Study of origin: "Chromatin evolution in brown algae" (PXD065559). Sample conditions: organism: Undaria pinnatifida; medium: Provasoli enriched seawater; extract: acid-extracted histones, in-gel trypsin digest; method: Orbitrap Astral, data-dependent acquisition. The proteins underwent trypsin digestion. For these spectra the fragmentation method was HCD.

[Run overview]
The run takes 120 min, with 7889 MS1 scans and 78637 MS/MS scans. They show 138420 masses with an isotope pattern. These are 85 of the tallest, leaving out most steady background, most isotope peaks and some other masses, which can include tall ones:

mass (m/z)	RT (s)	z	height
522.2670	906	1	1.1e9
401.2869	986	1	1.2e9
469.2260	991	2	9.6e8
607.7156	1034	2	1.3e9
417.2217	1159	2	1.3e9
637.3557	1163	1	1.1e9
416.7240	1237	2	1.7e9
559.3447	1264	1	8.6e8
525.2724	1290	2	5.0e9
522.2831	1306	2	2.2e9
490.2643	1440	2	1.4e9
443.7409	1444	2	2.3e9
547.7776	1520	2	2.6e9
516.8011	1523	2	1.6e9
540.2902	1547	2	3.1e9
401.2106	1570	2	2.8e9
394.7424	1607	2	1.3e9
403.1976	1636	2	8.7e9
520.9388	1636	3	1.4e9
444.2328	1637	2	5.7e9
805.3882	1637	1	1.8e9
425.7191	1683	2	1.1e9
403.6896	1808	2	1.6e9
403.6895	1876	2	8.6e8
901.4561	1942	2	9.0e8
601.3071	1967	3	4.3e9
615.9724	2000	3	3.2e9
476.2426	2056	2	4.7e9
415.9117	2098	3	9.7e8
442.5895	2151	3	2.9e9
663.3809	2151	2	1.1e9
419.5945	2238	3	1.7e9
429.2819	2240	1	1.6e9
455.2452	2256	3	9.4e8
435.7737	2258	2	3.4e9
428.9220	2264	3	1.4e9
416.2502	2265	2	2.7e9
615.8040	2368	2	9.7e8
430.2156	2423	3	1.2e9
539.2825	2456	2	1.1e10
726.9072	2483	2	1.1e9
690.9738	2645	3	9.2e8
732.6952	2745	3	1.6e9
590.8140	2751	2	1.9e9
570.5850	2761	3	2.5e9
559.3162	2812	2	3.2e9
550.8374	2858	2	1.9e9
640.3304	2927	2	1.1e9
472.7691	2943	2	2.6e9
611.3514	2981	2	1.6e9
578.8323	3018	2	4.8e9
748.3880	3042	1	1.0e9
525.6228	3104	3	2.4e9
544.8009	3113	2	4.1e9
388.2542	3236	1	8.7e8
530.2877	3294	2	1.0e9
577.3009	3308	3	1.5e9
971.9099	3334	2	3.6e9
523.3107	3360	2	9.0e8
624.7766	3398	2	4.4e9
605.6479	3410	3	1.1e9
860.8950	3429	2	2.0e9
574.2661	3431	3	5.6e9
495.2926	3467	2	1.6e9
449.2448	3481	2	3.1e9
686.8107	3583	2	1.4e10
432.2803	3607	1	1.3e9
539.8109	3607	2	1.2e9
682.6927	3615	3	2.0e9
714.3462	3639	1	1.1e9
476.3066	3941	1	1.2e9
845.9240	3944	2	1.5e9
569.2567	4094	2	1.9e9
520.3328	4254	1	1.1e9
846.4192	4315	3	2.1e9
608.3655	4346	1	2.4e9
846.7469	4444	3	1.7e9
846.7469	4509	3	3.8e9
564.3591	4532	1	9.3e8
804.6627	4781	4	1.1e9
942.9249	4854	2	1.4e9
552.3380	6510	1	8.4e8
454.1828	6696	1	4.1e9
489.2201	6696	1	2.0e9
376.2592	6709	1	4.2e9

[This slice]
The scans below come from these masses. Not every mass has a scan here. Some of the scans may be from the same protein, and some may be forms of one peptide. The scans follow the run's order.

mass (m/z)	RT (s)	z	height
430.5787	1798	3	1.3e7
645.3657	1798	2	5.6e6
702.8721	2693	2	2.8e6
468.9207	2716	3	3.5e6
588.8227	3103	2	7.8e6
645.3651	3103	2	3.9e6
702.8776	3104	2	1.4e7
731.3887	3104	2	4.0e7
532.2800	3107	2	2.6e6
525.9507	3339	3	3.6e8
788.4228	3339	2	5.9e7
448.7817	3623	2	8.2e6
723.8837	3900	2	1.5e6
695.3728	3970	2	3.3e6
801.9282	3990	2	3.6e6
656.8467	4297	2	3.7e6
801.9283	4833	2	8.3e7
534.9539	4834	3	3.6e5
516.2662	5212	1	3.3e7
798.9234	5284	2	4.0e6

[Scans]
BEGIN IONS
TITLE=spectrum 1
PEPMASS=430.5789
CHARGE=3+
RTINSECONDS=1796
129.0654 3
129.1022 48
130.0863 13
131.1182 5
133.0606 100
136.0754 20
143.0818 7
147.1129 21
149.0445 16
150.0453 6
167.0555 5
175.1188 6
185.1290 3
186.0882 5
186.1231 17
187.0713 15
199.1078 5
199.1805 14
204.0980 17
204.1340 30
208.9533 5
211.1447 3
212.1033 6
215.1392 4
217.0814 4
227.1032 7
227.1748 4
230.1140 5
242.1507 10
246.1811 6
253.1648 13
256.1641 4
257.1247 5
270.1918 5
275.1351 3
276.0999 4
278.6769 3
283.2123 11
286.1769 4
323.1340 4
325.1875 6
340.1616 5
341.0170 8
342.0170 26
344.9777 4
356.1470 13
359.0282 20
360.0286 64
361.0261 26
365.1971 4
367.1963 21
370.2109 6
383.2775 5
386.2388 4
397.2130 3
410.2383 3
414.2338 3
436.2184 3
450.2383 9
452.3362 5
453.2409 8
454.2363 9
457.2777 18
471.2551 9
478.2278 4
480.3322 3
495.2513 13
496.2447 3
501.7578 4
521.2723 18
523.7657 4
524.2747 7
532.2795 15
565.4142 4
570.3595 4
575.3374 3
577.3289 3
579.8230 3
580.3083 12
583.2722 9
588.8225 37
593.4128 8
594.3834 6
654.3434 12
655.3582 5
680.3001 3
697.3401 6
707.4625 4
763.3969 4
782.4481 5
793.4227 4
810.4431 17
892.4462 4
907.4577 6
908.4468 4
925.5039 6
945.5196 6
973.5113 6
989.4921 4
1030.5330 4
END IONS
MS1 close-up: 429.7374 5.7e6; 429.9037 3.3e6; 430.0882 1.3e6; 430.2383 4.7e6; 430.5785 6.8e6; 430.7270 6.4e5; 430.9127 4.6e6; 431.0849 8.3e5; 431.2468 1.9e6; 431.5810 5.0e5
Top candidate: ILRPLNSEYGK [very strong, 99%]
Protein: Photosystem II reaction center protein H (psbH, A0A6B7II72, Scytosiphon promiscuus)
Peak annotations: y1 147.11, y2 204.13, y3 367.20, y4 496.24, y5 583.27, y8 907.46, y8^2 454.24, y9^2 532.28, y10^2 588.82, b2 227.17, b3 383.28, b4 480.33, b5 593.41, b6 707.46, y1-H2O 129.10, y1-NH3 130.09, y2-H2O 186.12, y4-H2O 478.23, y6-NH3 680.30, y6-H2O^2 340.16, y9-NH3^2 523.77, y10-H2O^2 579.82, y10-NH3^2 580.31, a2 199.18, a4 452.34, int. PLN 325.19, immonium Y 136.08

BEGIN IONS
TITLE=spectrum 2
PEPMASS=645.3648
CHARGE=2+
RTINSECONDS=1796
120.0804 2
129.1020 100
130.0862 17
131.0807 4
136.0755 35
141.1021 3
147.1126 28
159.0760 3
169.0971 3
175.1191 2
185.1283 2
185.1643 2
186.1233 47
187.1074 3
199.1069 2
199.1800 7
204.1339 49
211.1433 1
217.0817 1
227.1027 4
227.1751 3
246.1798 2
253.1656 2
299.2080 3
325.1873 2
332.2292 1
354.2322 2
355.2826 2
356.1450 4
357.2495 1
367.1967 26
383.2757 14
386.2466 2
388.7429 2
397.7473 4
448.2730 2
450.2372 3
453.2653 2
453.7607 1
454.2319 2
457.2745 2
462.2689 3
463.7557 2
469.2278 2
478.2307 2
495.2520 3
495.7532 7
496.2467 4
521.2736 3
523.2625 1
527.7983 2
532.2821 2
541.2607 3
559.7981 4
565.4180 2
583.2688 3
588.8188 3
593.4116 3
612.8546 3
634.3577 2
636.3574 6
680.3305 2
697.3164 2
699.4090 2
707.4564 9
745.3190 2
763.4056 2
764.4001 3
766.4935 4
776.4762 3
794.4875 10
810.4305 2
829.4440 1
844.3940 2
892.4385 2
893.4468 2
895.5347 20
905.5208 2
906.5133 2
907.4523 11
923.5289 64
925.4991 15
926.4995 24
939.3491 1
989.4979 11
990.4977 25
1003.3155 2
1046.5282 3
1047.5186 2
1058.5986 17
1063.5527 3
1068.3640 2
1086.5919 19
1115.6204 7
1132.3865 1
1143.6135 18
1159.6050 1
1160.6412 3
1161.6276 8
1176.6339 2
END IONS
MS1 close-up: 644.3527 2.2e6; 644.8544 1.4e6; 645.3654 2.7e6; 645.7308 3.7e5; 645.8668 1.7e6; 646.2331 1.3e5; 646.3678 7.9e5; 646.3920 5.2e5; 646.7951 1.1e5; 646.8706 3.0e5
The same neutral mass as scan 1, at another charge and at about the same time. Recurring here: that scan's y1, y2, y3, y5, y8, y8^2, y9^2 and y10^2.
Top candidate: ILRPLNSEYGK [very strong, 99%]
Protein: Photosystem II reaction center protein H (psbH, A0A6B7II72, Scytosiphon promiscuus)
Peak annotations: y1 147.11, y2 204.13, y3 367.20, y5 583.27, y6 697.32, y8 907.45, y8^2 454.23, y9 1063.55, y9^2 532.28, y10 1176.63, y10^2 588.82, b2 227.18, b3 383.28, b5 593.41, b6 707.46, b6^2 354.23, b7 794.49, b7^2 397.75, b8 923.53, b8^2 462.27, b9 1086.59, b10 1143.61, y1-H2O 129.10, y1-NH3 130.09, y2-H2O 186.12, y2-NH3 187.11, y4-H2O 478.23, y9-NH3 1046.53, y10-NH3 1159.61, b7-H2O 776.48, b7-H2O^2 388.74, b8-H2O 905.52, b8-H2O^2 453.27, a2 199.18, a3 355.28, a5 565.42, a7 766.49, a8 895.53, a9 1058.60, a10 1115.62, precursor-H2O^2 636.36, int. PL 211.14, int. SE 217.08, int. PLN 325.19, int. PLNSE 541.26, immonium Y 136.08

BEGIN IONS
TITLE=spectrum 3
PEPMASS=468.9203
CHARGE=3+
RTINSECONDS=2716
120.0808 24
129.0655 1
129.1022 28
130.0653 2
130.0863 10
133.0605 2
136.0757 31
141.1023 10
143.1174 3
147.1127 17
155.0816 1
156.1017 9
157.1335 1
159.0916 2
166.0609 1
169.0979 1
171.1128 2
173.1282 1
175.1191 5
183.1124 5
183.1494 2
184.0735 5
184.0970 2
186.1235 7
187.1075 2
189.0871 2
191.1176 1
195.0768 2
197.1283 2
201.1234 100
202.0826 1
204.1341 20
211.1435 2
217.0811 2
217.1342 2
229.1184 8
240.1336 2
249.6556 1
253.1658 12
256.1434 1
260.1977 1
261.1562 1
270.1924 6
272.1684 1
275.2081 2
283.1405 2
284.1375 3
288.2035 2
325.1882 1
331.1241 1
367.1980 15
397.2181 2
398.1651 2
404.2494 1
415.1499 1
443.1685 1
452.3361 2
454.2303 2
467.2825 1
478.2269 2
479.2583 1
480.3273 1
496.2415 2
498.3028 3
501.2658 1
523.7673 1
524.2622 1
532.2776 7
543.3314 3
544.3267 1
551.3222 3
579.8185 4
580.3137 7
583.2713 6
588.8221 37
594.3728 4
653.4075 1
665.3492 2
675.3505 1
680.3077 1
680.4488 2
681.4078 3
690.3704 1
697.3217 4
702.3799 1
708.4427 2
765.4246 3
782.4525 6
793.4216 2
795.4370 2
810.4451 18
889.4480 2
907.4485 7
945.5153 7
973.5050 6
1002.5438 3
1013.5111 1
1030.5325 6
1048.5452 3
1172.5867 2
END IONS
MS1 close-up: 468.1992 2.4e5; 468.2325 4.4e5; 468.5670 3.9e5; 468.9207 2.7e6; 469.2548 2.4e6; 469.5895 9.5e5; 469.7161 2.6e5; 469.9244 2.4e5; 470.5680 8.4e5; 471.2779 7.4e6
Against scan 2, this peptide measures about 115.02 Da heavier. Shared peaks include scan 2's y2, y3, y5, y6, y8, y8^2, y9^2 and y10^2. Shifted by that mass: scan 2's b3 to 498.30 (b4 here), b5 to 708.44 (b6 here).
Top candidate: DILRPLNSEYGK [very strong, 99%]
Protein: Photosystem II reaction center protein H (psbH, A0A6B7II72, Scytosiphon promiscuus)
Peak annotations: y1 147.11, y2 204.13, y3 367.20, y4 496.24, y5 583.27, y6 697.32, y8 907.45, y8^2 454.23, y9^2 532.28, y10^2 588.82, b2 229.12, b4 498.30, b4^2 249.66, b6 708.44, y1-H2O 129.10, y1-NH3 130.09, y2-H2O 186.12, y2-NH3 187.11, y4-H2O 478.23, y8-H2O 889.45, y9-NH3^2 523.77, y10-H2O^2 579.82, y10-NH3^2 580.31, a2 201.12, a6 680.45, int. PL-CO 183.15, int. NS-H2O 184.07, int. SE-CO 189.09, int. NS 202.08, int. PL 211.14, int. SE 217.08, int. LR 270.19, int. PLN 325.19, int. NSE 331.12, int. ILRP 480.33, immonium Y 136.08

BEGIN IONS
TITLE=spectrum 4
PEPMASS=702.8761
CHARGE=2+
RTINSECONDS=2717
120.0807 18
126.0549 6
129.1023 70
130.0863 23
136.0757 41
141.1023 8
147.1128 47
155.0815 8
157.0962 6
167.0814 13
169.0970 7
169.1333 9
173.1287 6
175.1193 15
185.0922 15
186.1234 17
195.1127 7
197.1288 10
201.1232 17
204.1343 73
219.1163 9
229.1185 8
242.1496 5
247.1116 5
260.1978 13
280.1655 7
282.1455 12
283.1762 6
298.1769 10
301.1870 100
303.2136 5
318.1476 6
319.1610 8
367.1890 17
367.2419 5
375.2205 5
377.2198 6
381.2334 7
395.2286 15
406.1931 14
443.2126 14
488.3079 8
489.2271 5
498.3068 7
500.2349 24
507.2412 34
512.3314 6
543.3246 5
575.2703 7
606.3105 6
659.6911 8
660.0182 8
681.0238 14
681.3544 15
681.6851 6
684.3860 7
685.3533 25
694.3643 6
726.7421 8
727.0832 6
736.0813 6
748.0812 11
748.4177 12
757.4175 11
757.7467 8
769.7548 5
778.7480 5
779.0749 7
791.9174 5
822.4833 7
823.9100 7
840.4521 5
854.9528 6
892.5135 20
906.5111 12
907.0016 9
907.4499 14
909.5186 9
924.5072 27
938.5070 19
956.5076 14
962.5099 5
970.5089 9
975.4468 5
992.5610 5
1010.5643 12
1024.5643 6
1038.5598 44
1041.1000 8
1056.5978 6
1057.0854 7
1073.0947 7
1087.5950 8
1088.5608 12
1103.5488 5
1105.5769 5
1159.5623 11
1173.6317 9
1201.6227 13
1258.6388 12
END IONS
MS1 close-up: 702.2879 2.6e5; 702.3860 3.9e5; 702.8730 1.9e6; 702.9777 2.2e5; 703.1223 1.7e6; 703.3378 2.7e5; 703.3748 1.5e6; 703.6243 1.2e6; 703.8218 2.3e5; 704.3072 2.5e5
The same neutral mass as scan 3, in a different charge state and at about the same time. Recurring here: that scan's b2, b4, y1, y2 and y8.
Top candidate: DILRPLNSEYGK [very strong, 99%]
Protein: Photosystem II reaction center protein H (psbH, A0A6B7II72, Scytosiphon promiscuus)
Peak annotations: y1 147.11, y2 204.13, y8 907.45, b2 229.12, b4 498.31, b7 822.48, b8 909.52, b9 1038.56, b10 1201.62, b11 1258.64, y1-H2O 129.10, y1-NH3 130.09, y2-H2O 186.12, a2 201.12, a9 1010.56, a10 1173.63, precursor-NH3^2 694.36, immonium Y 136.08

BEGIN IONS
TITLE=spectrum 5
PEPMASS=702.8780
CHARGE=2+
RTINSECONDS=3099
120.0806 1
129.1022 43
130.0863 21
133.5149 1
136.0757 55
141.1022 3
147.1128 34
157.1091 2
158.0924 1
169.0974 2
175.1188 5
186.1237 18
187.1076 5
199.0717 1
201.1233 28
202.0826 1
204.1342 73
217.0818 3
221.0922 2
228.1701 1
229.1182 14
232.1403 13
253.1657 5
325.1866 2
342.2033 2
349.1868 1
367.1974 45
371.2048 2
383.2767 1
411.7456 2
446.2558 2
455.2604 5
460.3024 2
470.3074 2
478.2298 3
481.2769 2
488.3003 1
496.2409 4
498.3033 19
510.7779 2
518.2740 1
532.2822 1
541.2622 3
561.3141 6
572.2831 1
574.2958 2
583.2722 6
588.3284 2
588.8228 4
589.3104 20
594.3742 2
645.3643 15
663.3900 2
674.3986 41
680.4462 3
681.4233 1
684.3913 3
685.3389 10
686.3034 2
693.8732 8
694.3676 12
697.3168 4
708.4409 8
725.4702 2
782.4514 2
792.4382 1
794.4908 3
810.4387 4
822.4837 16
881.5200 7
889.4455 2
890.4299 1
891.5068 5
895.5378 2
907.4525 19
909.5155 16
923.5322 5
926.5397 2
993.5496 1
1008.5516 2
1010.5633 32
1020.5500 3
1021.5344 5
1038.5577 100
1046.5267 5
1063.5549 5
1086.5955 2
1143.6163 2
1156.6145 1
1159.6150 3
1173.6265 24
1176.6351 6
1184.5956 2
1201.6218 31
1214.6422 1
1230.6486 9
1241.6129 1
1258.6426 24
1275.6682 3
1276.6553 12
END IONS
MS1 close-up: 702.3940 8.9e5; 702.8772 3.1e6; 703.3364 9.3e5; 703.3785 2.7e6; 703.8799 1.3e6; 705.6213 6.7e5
Same neutral mass as scan 3, at another charge, but 6 min later. Recurring here: scan 3's y2, y3, y4, y5, y6, y8, y9^2 and y10^2.
Top candidate: DILRPLNSEYGK [very strong, 99%]
Protein: Photosystem II reaction center protein H (psbH, A0A6B7II72, Scytosiphon promiscuus)
Peak annotations: y1 147.11, y2 204.13, y3 367.20, y4 496.24, y5 583.27, y6 697.32, y8 907.45, y9 1063.55, y9^2 532.28, y10 1176.64, y10^2 588.82, y11^2 645.36, b2 229.12, b3 342.20, b4 498.30, b6 708.44, b7 822.48, b7^2 411.75, b8 909.52, b8^2 455.26, b9 1038.56, b10 1201.62, b11 1258.64, y1-H2O 129.10, y1-NH3 130.09, y2-H2O 186.12, y2-NH3 187.11, y3-H2O 349.19, y4-H2O 478.23, y8-H2O 889.45, y8-NH3 890.43, y9-NH3 1046.53, y10-NH3 1159.62, b4-NH3 481.28, b8-H2O 891.51, b8-H2O^2 446.26, b9-H2O 1020.55, b9-NH3 1021.53, b9-H2O^2 510.78, b10-NH3 1184.60, b11-NH3 1241.61, a2 201.12, a4 470.31, a6 680.45, a7 794.49, a8 881.52, a9 1010.56, a10 1173.63, a11 1230.65, precursor-H2O^2 693.87, precursor-NH3^2 694.37, int. SE-H2O 199.07, int. NS 202.08, int. SE 217.08, int. YG 221.09, int. PLN 325.19, int. ILR 383.28, int. PLNSE 541.26, immonium Y 136.08

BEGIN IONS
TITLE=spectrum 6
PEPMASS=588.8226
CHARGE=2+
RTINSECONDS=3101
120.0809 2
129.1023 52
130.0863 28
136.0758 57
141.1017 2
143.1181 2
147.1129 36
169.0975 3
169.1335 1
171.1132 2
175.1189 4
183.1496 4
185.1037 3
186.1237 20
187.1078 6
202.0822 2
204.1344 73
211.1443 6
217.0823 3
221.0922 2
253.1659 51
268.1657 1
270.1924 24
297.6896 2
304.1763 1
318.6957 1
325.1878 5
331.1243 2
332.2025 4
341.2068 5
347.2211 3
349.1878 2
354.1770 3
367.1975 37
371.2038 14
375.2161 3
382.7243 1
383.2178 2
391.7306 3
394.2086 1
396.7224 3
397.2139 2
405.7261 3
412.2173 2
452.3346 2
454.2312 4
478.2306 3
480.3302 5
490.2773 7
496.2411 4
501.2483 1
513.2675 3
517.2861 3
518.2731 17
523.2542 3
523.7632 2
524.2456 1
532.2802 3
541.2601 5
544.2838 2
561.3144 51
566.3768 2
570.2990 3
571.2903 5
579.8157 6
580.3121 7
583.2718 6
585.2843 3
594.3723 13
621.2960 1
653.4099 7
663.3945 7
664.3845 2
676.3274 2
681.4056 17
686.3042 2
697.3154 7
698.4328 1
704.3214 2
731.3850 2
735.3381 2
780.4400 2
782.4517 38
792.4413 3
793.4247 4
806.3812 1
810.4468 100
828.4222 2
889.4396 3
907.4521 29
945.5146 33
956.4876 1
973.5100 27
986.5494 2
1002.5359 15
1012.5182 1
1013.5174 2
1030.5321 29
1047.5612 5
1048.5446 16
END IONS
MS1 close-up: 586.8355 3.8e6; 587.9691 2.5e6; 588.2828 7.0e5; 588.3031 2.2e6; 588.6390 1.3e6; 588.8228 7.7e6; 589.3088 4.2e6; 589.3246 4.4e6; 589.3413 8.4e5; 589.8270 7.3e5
Compared with scan 1, the neutral mass is about 113.08 Da lighter. The peaks in common include that scan's y1, y2, y3, y4, y5, y8, y8^2 and y9^2. Shifted by that mass: scan 1's b3 to 270.19 (b2 here), b5 to 480.33 (b4 here), b6 to 594.37 (b5 here).
Top candidate: LRPLNSEYGK [very strong, 99%]
Protein: Photosystem II reaction center protein H (psbH, A0A6B7II72, Scytosiphon promiscuus)
Peak annotations: y1 147.11, y2 204.13, y3 367.20, y4 496.24, y5 583.27, y6 697.32, y8 907.45, y8^2 454.23, y9^2 532.28, b2 270.19, b4 480.33, b5 594.37, b5^2 297.69, b6 681.41, b6^2 341.21, b7 810.45, b7^2 405.73, b8 973.51, b9 1030.53, y1-H2O 129.10, y1-NH3 130.09, y2-H2O 186.12, y2-NH3 187.11, y3-H2O 349.19, y4-H2O 478.23, y8-H2O 889.44, y9-NH3^2 523.76, b2-NH3 253.17, b6-H2O 663.39, b6-NH3 664.38, b6-H2O^2 332.20, b7-H2O 792.44, b7-NH3 793.42, b7-H2O^2 396.72, b7-NH3^2 397.21, b8-NH3 956.49, b9-H2O 1012.52, a4 452.33, a5 566.38, a6 653.41, a7 782.45, a8 945.51, a9 1002.54, precursor-H2O^2 579.82, precursor-NH3^2 580.31, int. PL-CO 183.15, int. NS 202.08, int. PL 211.14, int. SE 217.08, int. YG 221.09, int. PLN 325.19, int. NSE 331.12, int. PLNS 412.22, int. PLNSE 541.26, int. PLNSEY 704.32, immonium Y 136.08, b9-H2O 13C 1013.52

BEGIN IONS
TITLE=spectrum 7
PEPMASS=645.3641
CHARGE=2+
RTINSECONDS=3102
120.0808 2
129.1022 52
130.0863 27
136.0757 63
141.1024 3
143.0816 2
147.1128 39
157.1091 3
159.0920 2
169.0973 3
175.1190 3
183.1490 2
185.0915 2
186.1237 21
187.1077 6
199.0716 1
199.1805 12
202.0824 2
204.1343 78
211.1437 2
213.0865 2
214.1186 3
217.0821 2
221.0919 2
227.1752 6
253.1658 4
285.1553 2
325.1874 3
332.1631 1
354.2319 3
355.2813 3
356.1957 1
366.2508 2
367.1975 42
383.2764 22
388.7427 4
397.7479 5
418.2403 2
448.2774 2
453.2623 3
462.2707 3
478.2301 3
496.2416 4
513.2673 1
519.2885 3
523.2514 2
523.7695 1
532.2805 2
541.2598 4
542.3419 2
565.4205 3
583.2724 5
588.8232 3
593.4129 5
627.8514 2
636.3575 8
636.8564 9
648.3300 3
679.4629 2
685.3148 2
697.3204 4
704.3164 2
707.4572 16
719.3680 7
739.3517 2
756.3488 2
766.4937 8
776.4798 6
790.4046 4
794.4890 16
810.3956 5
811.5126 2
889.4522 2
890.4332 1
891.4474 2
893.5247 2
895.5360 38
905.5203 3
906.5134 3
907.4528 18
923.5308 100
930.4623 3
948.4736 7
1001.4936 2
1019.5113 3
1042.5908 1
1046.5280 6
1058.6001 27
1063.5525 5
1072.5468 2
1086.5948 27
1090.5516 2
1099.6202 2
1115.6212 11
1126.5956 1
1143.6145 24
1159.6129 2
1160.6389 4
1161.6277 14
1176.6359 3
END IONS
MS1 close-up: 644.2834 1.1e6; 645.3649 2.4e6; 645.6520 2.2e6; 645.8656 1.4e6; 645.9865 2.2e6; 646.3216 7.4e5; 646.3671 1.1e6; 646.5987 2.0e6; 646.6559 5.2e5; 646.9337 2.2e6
The same neutral mass as scan 1, in a different charge state, but 22 min later. Recurring here: scan 1's y1, y2, y3, y4, y5, y8, y9^2 and y10^2.
Top candidate: ILRPLNSEYGK [very strong, 99%]
Protein: Photosystem II reaction center protein H (psbH, A0A6B7II72, Scytosiphon promiscuus)
Peak annotations: y1 147.11, y2 204.13, y3 367.20, y4 496.24, y5 583.27, y6 697.32, y7 810.40, y8 907.45, y9 1063.55, y9^2 532.28, y10 1176.64, y10^2 588.82, b2 227.18, b3 383.28, b5 593.41, b6 707.46, b6^2 354.23, b7 794.49, b7^2 397.75, b8 923.53, b8^2 462.27, b9 1086.59, b10 1143.61, y1-H2O 129.10, y1-NH3 130.09, y2-H2O 186.12, y2-NH3 187.11, y4-H2O 478.23, y8-NH3 890.43, y9-NH3 1046.53, y9-NH3^2 523.77, y10-NH3 1159.61, b3-NH3 366.25, b7-H2O 776.48, b7-H2O^2 388.74, b8-H2O 905.52, b8-H2O^2 453.26, b10-NH3 1126.60, a2 199.18, a3 355.28, a5 565.42, a6 679.46, a7 766.49, a8 895.54, a9 1058.60, a10 1115.62, precursor-H2O^2 636.36, precursor-NH3^2 636.86, int. PL-CO 183.15, int. SE-H2O 199.07, int. NS 202.08, int. PL 211.14, int. SE 217.08, int. YG 221.09, int. PLN 325.19, int. PLNSE 541.26, immonium Y 136.08

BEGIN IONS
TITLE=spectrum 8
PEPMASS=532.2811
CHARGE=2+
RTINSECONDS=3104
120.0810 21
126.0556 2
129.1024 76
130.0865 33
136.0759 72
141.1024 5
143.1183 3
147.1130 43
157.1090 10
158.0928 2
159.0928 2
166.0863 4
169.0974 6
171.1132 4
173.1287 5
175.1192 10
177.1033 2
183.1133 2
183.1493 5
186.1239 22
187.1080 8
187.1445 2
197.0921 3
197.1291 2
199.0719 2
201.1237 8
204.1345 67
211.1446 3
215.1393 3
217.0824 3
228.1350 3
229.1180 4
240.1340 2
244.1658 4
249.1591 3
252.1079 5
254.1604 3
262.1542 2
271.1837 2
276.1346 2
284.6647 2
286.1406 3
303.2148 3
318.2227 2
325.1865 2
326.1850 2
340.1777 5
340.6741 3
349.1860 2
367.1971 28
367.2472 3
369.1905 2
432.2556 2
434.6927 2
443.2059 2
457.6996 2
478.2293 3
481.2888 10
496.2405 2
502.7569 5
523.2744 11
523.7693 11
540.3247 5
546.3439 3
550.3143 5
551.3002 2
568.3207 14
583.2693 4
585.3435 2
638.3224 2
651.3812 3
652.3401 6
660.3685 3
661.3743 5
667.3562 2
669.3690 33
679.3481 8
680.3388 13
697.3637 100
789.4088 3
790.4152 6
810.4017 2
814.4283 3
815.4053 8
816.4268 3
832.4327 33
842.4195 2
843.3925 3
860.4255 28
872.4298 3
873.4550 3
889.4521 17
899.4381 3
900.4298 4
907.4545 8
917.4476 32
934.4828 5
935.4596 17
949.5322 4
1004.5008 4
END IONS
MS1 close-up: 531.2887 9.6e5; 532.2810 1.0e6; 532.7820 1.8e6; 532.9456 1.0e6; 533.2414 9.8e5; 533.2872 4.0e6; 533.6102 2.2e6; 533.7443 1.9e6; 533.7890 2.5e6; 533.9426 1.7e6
Against scan 6, the neutral mass is about 113.08 Da lighter. The peaks in common include scan 6's y1, y2, y3, y4, y5 and y8. Moved by the same mass, divided by the ion's charge: that scan's b4 to 367.25 (b3 here), b5 to 481.29 (b4 here), b6 to 568.32 (b5 here), b6^2 to 284.66 (b5^2 here), b7 to 697.36 (b6 here).
Top candidate: RPLNSEYGK [very strong, 99%]
Protein: Photosystem II reaction center protein H (psbH, A0A6B7II72, Scytosiphon promiscuus)
Peak annotations: y1 147.11, y2 204.13, y3 367.20, y4 496.24, y5 583.27, y7 810.40, y8 907.45, b2 254.16, b3 367.25, b4 481.29, b5 568.32, b5^2 284.66, b6 697.36, b6^2 349.19, b7 860.43, b8 917.45, y1-H2O 129.10, y1-NH3 130.09, y2-H2O 186.12, y2-NH3 187.11, y4-H2O 478.23, y8-H2O 889.45, b5-H2O 550.31, b5-NH3 551.30, b6-H2O 679.35, b6-NH3 680.34, b6-H2O^2 340.18, b6-NH3^2 340.67, b7-H2O 842.42, b7-NH3 843.39, b8-H2O 899.44, b8-NH3 900.43, a5 540.32, a6 669.37, a7 832.43, precursor-H2O^2 523.27, precursor-NH3^2 523.77, int. PL-CO 183.15, int. SE-H2O 199.07, int. PL 211.14, int. SE 217.08, int. LN 228.14, int. PLN 325.19, immonium Y 136.08

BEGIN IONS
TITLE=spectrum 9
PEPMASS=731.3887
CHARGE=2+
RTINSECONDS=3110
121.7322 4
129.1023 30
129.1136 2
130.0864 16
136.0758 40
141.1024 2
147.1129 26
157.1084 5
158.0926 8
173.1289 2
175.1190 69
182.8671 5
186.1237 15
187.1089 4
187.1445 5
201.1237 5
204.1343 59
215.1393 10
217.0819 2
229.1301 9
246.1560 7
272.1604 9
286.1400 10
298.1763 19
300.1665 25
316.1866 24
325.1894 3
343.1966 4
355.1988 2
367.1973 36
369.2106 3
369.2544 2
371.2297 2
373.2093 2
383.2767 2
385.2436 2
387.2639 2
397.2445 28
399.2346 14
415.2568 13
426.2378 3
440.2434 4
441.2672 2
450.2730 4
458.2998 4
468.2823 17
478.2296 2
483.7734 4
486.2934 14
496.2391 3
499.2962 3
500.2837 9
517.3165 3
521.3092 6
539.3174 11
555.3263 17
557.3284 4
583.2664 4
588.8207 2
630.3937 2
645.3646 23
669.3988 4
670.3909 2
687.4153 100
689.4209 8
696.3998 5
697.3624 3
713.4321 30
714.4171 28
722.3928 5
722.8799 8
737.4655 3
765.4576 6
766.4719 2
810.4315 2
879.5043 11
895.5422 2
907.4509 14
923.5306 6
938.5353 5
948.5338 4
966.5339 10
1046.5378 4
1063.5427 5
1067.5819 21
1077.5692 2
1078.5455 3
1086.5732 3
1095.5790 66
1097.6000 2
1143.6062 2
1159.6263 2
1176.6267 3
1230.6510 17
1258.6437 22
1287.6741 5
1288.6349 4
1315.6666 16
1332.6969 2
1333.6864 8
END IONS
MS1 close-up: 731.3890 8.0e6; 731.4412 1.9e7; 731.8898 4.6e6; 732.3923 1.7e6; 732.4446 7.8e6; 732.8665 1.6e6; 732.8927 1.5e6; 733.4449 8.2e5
Against scan 5, the neutral mass is about 57.02 Da heavier. The two peak together, so the shorter may have broken off the longer in the ion source. The peaks in common include scan 5's y3, y4, y5, y8, y9, y10, y10^2 and y11^2. Moved by the same mass: that scan's b2 to 286.14 (b3 here), b4 to 555.33 (b5 here), b6 to 765.46 (b7 here), b7 to 879.50 (b8 here), b8 to 966.53 (b9 here).
Top candidate: GDILRPLNSEYGK [very strong, 99%]
Protein: Photosystem II reaction center protein H (psbH, A0A6B7II72, Scytosiphon promiscuus)
Peak annotations: y1 147.11, y2 204.13, y3 367.20, y4 496.24, y5 583.27, y8 907.45, y9 1063.54, y10 1176.63, y10^2 588.82, y11^2 645.36, b3 286.14, b5 555.33, b7 765.46, b8 879.50, b9 966.53, b9^2 483.77, b10 1095.58, b11 1258.64, b12 1315.67, y1-H2O 129.10, y1-NH3 130.09, y2-H2O 186.12, y2-NH3 187.11, y4-H2O 478.23, y9-NH3 1046.54, b9-H2O 948.53, b10-H2O 1077.57, b10-NH3 1078.55, a7 737.47, a9 938.54, a10 1067.58, a11 1230.65, a12 1287.67, precursor-NH3^2 722.88, int. PLN 325.19, int. ILR 383.28, immonium R 129.11, immonium Y 136.08

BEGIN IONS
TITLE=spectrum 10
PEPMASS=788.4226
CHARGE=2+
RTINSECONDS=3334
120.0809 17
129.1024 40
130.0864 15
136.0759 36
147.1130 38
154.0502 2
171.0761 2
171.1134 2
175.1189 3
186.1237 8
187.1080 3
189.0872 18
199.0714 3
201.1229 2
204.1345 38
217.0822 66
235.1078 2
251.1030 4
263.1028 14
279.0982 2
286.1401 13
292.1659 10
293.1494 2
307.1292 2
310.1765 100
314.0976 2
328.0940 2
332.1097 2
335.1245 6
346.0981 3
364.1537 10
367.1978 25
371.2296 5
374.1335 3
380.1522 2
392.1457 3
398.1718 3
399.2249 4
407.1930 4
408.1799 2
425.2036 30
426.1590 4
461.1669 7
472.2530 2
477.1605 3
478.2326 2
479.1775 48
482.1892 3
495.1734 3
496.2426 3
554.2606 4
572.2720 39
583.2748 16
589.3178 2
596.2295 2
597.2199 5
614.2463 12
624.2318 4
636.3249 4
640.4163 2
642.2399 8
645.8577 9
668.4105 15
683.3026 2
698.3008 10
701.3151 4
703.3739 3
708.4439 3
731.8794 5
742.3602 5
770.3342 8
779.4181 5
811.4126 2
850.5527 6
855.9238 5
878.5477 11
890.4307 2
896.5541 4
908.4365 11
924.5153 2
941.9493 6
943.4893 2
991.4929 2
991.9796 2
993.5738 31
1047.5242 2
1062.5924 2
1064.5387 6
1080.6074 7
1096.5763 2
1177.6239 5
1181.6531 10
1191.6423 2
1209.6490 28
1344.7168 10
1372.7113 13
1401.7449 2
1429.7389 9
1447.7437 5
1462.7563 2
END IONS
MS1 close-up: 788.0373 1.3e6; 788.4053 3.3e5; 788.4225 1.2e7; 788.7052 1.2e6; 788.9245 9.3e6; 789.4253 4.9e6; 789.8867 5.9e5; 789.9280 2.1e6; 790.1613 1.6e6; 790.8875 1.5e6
Compared with scan 9, this peptide measures about 114.07 Da heavier. Recurring here: that scan's y1, y2, y3, y4 and y5. Shifted by that mass: that scan's b8 to 993.57 (b9 here), b9 to 1080.61 (b10 here), b10 to 1209.65 (b11 here), b11 to 1372.71 (b12 here), b12 to 1429.74 (b13 here).
Top candidate: LGDILRPLN[+0.9840]SEYGK [very strong, 99%]
Protein: Photosystem II reaction center protein H (psbH, A0A6B7II72, Scytosiphon promiscuus)
Peak annotations: y1 147.11, y2 204.13, y3 367.20, y4 496.24, y5 583.27, y6 698.30, y8 908.44, y9 1064.54, y10 1177.62, y10^2 589.32, y11^2 645.86, y12^2 703.37, y13 1462.76, y13^2 731.88, b2 171.11, b3 286.14, b4 399.22, b6 668.41, b8 878.55, b9 993.57, b10 1080.61, b11 1209.65, b12 1372.71, b13 1429.74, y1-H2O 129.10, y1-NH3 130.09, y2-H2O 186.12, y2-NH3 187.11, y4-H2O 478.23, y8-H2O 890.43, b10-H2O 1062.59, b11-H2O 1191.64, a4 371.23, a6 640.42, a8 850.55, a11 1181.65, a12 1344.72, a13 1401.74, precursor-H2O^2 779.42, int. N[+0.9840]SE-H2O 314.10, int. N[+0.9840]SE 332.11, int. N[+0.9840]SEY 495.17, immonium Y 136.08

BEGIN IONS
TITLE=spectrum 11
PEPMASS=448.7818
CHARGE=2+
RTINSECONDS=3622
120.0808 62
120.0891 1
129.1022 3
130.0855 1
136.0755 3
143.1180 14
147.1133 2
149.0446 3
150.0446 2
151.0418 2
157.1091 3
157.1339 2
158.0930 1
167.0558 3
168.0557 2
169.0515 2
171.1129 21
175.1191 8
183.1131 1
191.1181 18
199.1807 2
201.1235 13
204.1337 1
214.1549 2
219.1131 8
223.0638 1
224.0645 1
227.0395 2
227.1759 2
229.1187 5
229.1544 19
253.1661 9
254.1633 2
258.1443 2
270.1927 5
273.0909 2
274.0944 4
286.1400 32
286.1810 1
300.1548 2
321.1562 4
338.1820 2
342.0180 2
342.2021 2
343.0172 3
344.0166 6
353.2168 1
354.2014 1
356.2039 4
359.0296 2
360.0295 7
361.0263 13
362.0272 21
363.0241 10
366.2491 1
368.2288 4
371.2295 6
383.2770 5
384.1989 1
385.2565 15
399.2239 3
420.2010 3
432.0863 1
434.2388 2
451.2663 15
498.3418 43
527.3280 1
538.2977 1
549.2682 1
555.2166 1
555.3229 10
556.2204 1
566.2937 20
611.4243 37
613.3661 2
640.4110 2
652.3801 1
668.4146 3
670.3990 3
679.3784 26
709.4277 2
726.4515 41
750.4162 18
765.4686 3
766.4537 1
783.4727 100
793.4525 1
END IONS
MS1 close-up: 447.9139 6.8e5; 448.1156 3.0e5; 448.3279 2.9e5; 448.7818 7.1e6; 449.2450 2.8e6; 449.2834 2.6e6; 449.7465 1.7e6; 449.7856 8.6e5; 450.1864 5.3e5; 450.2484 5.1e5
Against scan 10, this peptide measures about 679.28 Da lighter. Recurring here: that scan's b2, b3, b4 and b6. Moved by the same mass: scan 10's y8 to 229.15 (y2 here), y9 to 385.26 (y3 here), y10 to 498.34 (y4 here), y13 to 783.47 (y7 here).
Top candidate: LGDILRPL [very strong, 99%]
Protein: Photosystem II reaction center protein H (psbH, A0A6B7II72, Scytosiphon promiscuus)
Peak annotations: y2 229.15, y3 385.26, y4 498.34, y5 611.42, y6 726.45, y7 783.47, b2 171.11, b3 286.14, b4 399.22, b6 668.41, b7 765.47, y3-NH3 368.23, y6-NH3 709.43, y7-NH3 766.45, a2 143.12, a3 258.14, a4 371.23, a6 640.41, int. IL-CO 199.18, int. DI-CO 201.12, int. IL 227.18, int. DI 229.12, int. RP 254.16, int. LR 270.19, int. DIL 342.20, int. ILR 383.28

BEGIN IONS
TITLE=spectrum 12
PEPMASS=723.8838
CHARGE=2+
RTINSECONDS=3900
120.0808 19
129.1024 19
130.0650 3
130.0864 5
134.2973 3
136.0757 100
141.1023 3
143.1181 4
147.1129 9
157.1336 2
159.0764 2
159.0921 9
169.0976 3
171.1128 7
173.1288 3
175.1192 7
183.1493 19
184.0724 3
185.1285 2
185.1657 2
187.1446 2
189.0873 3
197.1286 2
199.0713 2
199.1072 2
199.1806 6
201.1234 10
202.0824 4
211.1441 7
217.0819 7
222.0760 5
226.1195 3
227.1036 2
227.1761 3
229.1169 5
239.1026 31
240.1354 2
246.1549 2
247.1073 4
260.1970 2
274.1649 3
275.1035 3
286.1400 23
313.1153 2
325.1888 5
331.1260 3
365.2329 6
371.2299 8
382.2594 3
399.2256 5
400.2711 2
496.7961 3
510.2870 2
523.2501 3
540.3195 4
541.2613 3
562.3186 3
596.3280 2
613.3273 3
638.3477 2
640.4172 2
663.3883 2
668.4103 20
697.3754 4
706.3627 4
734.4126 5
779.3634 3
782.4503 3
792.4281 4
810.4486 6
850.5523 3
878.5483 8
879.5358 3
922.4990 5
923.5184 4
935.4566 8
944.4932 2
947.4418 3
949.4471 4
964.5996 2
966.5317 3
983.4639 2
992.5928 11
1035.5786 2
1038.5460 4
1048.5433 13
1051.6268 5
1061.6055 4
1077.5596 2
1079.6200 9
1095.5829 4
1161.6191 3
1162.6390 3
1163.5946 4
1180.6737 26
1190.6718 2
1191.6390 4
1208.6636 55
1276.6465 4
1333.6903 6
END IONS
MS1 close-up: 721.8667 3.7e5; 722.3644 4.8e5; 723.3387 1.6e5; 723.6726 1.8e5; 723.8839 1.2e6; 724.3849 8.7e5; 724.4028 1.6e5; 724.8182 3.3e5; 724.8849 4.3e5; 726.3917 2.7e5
Compared with scan 11, this peptide measures about 550.20 Da heavier. Shared peaks include scan 11's b2, b3, b4 and b6. Moved by the same mass: that scan's y2 to 779.36 (y7 here), y3 to 935.46 (y8 here), y4 to 1048.54 (y9 here), y5 to 1161.62 (y10 here), y6 to 1276.65 (y11 here).
Top candidate: LGDILRPLNSEYG [very strong, 99%]
Protein: Photosystem II reaction center protein H (psbH, A0A6B7II72, Scytosiphon promiscuus)
Peak annotations: y2 239.10, y7 779.36, y8 935.46, y9 1048.54, y10 1161.62, y11 1276.65, y12 1333.69, b2 171.11, b3 286.14, b4 399.23, b6 668.41, b8 878.55, b9 992.59, b9^2 496.80, b10 1079.62, b10^2 540.32, b11 1208.66, b10-H2O 1061.61, b11-H2O 1190.67, b11-NH3 1191.64, b11-NH3^2 596.33, a2 143.12, a4 371.23, a6 640.42, a8 850.55, a9 964.60, a10 1051.63, a11 1180.67, int. PL-CO 183.15, int. NS-H2O 184.07, int. SE-CO 189.09, int. SE-H2O 199.07, int. IL-CO 199.18, int. DI-CO 201.12, int. NS 202.08, int. PL 211.14, int. SE 217.08, int. IL 227.18, int. DI 229.12, int. NSE-H2O 313.12, int. PLN 325.19, int. NSE 331.13, int. PLNSE 541.26, immonium Y 136.08

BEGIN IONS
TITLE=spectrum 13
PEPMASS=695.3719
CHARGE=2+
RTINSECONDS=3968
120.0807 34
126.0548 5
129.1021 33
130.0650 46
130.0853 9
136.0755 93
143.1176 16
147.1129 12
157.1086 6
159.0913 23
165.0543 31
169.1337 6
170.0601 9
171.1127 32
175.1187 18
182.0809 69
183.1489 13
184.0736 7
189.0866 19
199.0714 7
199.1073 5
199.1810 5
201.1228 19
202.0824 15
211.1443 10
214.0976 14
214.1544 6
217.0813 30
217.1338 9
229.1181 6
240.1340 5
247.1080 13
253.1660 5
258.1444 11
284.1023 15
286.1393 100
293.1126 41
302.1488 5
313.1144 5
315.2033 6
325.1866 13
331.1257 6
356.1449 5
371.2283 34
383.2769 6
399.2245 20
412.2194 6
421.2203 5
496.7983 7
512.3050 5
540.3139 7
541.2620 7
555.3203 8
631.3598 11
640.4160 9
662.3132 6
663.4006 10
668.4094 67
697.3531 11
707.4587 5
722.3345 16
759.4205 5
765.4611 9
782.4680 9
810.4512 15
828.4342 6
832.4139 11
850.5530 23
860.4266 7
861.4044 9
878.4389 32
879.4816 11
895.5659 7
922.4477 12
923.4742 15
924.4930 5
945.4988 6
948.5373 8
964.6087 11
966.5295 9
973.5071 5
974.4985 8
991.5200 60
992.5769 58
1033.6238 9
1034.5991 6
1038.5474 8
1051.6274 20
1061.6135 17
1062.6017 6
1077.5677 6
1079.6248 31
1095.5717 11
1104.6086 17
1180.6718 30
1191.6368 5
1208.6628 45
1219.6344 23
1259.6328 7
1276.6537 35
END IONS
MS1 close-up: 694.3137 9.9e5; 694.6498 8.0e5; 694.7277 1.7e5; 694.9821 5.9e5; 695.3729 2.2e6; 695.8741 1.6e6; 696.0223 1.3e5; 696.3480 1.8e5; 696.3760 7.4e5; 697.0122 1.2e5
Against scan 12, the neutral mass is about 57.02 Da lighter. Shared peaks include scan 12's b2, b3, b4, b6, b9^2, b10, b10^2 and b11. Moved by the same mass: that scan's y2 to 182.08 (y1 here), y7 to 722.33 (y6 here), y8 to 878.44 (y7 here), y9 to 991.52 (y8 here), y10 to 1104.61 (y9 here).
Top candidate: LGDILRPLNSEY [very strong, 99%]
Protein: Photosystem II reaction center protein H (psbH, A0A6B7II72, Scytosiphon promiscuus)
Peak annotations: y1 182.08, y6 722.33, y7 878.44, y8 991.52, y9 1104.61, y10 1219.63, y11 1276.65, b2 171.11, b3 286.14, b4 399.22, b5 512.31, b6 668.41, b7 765.46, b9^2 496.80, b10 1079.62, b10^2 540.31, b11 1208.66, y2-H2O 293.11, y7-H2O 860.43, y7-NH3 861.40, y8-H2O 973.51, y8-NH3 974.50, y11-NH3 1259.63, b10-H2O 1061.61, b10-NH3 1062.60, b11-NH3 1191.64, a2 143.12, a3 258.14, a4 371.23, a6 640.42, a10 1051.63, a11 1180.67, int. PL-CO 183.15, int. NS-H2O 184.07, int. SE-CO 189.09, int. SE-H2O 199.07, int. DI-CO 201.12, int. NS 202.08, int. PL 211.14, int. SE 217.08, int. DI 229.12, int. NSE-H2O 313.11, int. PLN 325.19, int. NSE 331.13, int. ILR 383.28, int. PLNS 412.22, int. PLNSE 541.26, immonium Y 136.08

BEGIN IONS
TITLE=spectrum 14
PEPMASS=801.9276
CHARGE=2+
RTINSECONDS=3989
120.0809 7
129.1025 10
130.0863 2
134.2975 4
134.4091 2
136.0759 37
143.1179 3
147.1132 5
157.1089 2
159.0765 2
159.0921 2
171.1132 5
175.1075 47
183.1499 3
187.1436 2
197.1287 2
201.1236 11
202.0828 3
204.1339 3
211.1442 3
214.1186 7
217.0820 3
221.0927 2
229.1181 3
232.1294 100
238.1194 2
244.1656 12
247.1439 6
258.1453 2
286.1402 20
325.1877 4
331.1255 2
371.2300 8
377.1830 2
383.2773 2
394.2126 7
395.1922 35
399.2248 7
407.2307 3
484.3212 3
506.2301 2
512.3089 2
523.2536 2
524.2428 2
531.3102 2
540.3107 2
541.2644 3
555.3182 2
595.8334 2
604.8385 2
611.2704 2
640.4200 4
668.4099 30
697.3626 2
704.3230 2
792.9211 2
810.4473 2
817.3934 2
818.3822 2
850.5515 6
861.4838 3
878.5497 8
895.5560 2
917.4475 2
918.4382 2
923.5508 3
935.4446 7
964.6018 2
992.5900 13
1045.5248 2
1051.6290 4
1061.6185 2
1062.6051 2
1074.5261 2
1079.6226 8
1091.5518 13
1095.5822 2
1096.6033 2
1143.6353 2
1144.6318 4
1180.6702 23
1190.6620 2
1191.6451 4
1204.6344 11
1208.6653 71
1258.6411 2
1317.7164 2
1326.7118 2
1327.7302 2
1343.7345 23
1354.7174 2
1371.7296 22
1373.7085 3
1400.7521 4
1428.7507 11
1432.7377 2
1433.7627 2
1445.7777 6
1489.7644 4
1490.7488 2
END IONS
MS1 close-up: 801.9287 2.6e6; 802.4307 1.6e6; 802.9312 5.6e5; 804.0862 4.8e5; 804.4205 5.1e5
Top candidate: unidentified

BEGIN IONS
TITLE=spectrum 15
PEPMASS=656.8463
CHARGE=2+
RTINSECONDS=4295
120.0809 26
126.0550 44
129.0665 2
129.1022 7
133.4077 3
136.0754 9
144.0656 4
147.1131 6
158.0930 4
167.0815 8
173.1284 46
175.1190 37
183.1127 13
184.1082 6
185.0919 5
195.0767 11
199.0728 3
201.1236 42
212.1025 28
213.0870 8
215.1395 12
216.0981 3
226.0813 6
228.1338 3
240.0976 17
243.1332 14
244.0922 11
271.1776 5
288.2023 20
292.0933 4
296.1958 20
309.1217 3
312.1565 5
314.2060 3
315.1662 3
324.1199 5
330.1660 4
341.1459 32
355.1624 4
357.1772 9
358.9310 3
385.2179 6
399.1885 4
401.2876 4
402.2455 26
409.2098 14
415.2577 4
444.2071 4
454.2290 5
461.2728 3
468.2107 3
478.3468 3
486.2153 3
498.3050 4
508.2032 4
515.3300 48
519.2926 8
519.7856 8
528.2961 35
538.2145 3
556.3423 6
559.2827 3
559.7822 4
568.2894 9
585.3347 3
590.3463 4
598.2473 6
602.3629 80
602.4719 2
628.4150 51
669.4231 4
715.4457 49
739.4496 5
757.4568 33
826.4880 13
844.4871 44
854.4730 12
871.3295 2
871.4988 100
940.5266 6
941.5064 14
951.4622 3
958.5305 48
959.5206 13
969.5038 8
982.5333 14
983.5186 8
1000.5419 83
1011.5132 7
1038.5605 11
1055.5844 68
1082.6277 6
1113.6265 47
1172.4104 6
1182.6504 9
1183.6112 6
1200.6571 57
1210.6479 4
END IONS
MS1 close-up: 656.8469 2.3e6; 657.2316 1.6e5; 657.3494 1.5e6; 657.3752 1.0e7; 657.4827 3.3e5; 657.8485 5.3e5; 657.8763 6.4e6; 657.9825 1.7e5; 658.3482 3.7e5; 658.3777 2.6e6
Top candidate: [+42.0106]-TNPNEISNIIR [very strong, 99%]
Protein: ATP synthase subunit alpha (atpA, A0A6B7IHV9, Scytosiphon promiscuus)
Peak annotations: y1 175.12, y2 288.20, y3 401.29, y4 515.33, y5 602.36, y6 715.45, y7 844.49, y8 958.53, y9 1055.58, y9^2 528.30, b1 144.07, b3 355.16, b5 598.25, y1-NH3 158.09, y2-NH3 271.18, y4-NH3 498.31, y5-NH3 585.33, y8-H2O 940.53, y8-NH3 941.51, y9-NH3 1038.56, y9-H2O^2 519.29, y9-NH3^2 519.79, b2-H2O 240.10, int. EIS-H2O 312.16, int. ISN 315.17, int. EIS 330.17, int. PNE 341.15, int. NEI 357.18, int. NEIS 444.21, int. PNEI 454.23

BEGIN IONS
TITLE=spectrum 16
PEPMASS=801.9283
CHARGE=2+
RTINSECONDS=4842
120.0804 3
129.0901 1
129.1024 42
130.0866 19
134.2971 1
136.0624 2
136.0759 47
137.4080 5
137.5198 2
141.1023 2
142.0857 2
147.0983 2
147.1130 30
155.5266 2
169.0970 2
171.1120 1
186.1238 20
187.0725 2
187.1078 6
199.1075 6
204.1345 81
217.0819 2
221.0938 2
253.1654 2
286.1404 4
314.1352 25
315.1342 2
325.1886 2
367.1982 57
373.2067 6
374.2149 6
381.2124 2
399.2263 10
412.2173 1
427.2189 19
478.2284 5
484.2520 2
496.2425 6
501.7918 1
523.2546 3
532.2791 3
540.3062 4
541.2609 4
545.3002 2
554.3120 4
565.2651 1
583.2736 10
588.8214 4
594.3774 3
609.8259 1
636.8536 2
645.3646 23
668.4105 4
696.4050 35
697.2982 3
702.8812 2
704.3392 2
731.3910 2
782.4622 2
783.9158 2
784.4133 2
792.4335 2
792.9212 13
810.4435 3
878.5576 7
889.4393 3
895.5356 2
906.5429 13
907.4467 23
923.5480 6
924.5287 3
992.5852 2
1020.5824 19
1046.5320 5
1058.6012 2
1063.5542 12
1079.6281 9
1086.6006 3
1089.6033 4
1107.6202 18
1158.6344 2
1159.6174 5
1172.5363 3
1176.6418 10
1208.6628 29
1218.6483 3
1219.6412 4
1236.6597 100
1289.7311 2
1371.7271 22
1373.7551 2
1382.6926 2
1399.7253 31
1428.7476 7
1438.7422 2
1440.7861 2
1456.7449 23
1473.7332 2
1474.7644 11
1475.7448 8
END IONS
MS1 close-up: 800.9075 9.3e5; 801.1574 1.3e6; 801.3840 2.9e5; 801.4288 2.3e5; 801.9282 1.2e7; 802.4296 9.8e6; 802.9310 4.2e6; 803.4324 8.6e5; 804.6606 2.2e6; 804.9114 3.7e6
Against scan 10, the neutral mass is about 27.01 Da heavier. Shared peaks include scan 10's y1, y2, y3, y4 and y5. Moved by the same mass: that scan's b9 to 1020.58, b10 to 1107.62, b11 to 1236.66, b12 to 1399.73, b13 to 1456.74.
Top candidate: [+27.9949]-LGDILRPLNSEYGK [strong, 90%]
Protein: Photosystem II reaction center protein H (psbH, A0A6B7II72, Scytosiphon promiscuus)
Peak annotations: y1 147.11, y2 204.13, y3 367.20, y4 496.24, y5 583.27, y8 907.45, y9 1063.55, y9^2 532.28, y10 1176.64, y10^2 588.82, y11 1289.73, y11^2 645.36, y12^2 702.88, y13^2 731.39, b1 142.09, b2 199.11, b3 314.14, b4 427.22, b5 540.31, b6 696.41, b8 906.54, b9 1020.58, b10 1107.62, b10^2 554.31, b11 1236.66, b12 1399.73, b13 1456.74, y1-H2O 129.10, y1-NH3 130.09, y2-H2O 186.12, y2-NH3 187.11, y4-H2O 478.23, y5-H2O 565.27, y8-H2O 889.44, y9-NH3 1046.53, y10-H2O 1158.63, y10-NH3 1159.62, y11-NH3^2 636.85, b9-H2O^2 501.79, b10-H2O 1089.60, b11-H2O 1218.65, b11-NH3 1219.64, b11-H2O^2 609.83, b12-NH3 1382.69, b13-H2O 1438.74, a2 171.11, a3 286.14, a4 399.23, a6 668.41, a9 992.59, a10 1079.63, a11 1208.66, a12 1371.73, a13 1428.75, precursor-H2O^2 792.92, int. SE 217.08, int. YG 221.09, int. PLN 325.19, int. PLNS 412.22, int. PLNSE 541.26, immonium Y 136.08

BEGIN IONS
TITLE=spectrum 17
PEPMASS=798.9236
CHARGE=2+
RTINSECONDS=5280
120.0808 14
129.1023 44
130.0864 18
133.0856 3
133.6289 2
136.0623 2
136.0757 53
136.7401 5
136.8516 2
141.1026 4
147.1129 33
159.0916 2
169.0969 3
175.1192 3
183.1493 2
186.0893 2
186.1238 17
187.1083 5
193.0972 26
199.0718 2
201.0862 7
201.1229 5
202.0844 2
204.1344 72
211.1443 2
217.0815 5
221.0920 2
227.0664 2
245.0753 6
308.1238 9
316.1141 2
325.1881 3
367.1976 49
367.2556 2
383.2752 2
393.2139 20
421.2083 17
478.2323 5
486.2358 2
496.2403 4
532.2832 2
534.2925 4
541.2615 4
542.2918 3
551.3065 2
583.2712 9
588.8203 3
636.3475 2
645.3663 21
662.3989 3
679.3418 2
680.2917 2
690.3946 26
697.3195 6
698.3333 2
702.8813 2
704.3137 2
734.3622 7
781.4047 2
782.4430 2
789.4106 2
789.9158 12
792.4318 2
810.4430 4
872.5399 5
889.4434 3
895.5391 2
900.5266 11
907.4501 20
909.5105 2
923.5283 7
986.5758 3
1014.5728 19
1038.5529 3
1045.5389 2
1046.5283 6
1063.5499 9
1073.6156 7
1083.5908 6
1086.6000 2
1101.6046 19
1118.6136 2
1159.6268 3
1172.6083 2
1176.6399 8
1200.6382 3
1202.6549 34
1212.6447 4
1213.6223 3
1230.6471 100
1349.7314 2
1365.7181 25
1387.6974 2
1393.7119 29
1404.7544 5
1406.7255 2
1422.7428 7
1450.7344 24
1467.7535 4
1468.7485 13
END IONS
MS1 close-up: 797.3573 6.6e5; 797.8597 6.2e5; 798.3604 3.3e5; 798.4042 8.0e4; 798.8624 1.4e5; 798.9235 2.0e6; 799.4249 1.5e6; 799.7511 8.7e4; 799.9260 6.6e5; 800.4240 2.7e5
Top candidate: no confident match

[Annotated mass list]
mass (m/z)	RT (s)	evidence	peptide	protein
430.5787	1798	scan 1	ILRPLNSEYGK	psbH
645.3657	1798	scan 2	ILRPLNSEYGK	psbH
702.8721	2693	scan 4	DILRPLNSEYGK	psbH
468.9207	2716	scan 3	DILRPLNSEYGK	psbH
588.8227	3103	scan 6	LRPLNSEYGK	psbH
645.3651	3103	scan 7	ILRPLNSEYGK	psbH
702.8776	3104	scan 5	DILRPLNSEYGK	psbH
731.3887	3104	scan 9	GDILRPLNSEYGK	psbH
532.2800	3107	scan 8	RPLNSEYGK	psbH
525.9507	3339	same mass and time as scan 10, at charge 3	LGDILRPLN[+0.9840]SEYGK	psbH
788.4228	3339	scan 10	LGDILRPLN[+0.9840]SEYGK	psbH
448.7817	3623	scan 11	LGDILRPL	psbH
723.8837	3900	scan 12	LGDILRPLNSEYG	psbH
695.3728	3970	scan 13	LGDILRPLNSEY	psbH
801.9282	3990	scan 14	unknown	-
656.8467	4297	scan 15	[+42.0106]-TNPNEISNIIR	atpA
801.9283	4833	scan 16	[+27.9949]-LGDILRPLNSEYGK	psbH
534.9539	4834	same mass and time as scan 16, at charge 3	[+27.9949]-LGDILRPLNSEYGK	psbH
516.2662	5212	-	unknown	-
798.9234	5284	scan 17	unknown	-

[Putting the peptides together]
- Scans 1, 2, 3, 4, 5, 6, 7, 8, 9, 10, 11, 12, 13 and 16: 9 peptides of Photosystem II reaction center protein H (psbH, A0A6B7II72, Scytosiphon promiscuus). These scans cover residues 7-20 of its 67 residues.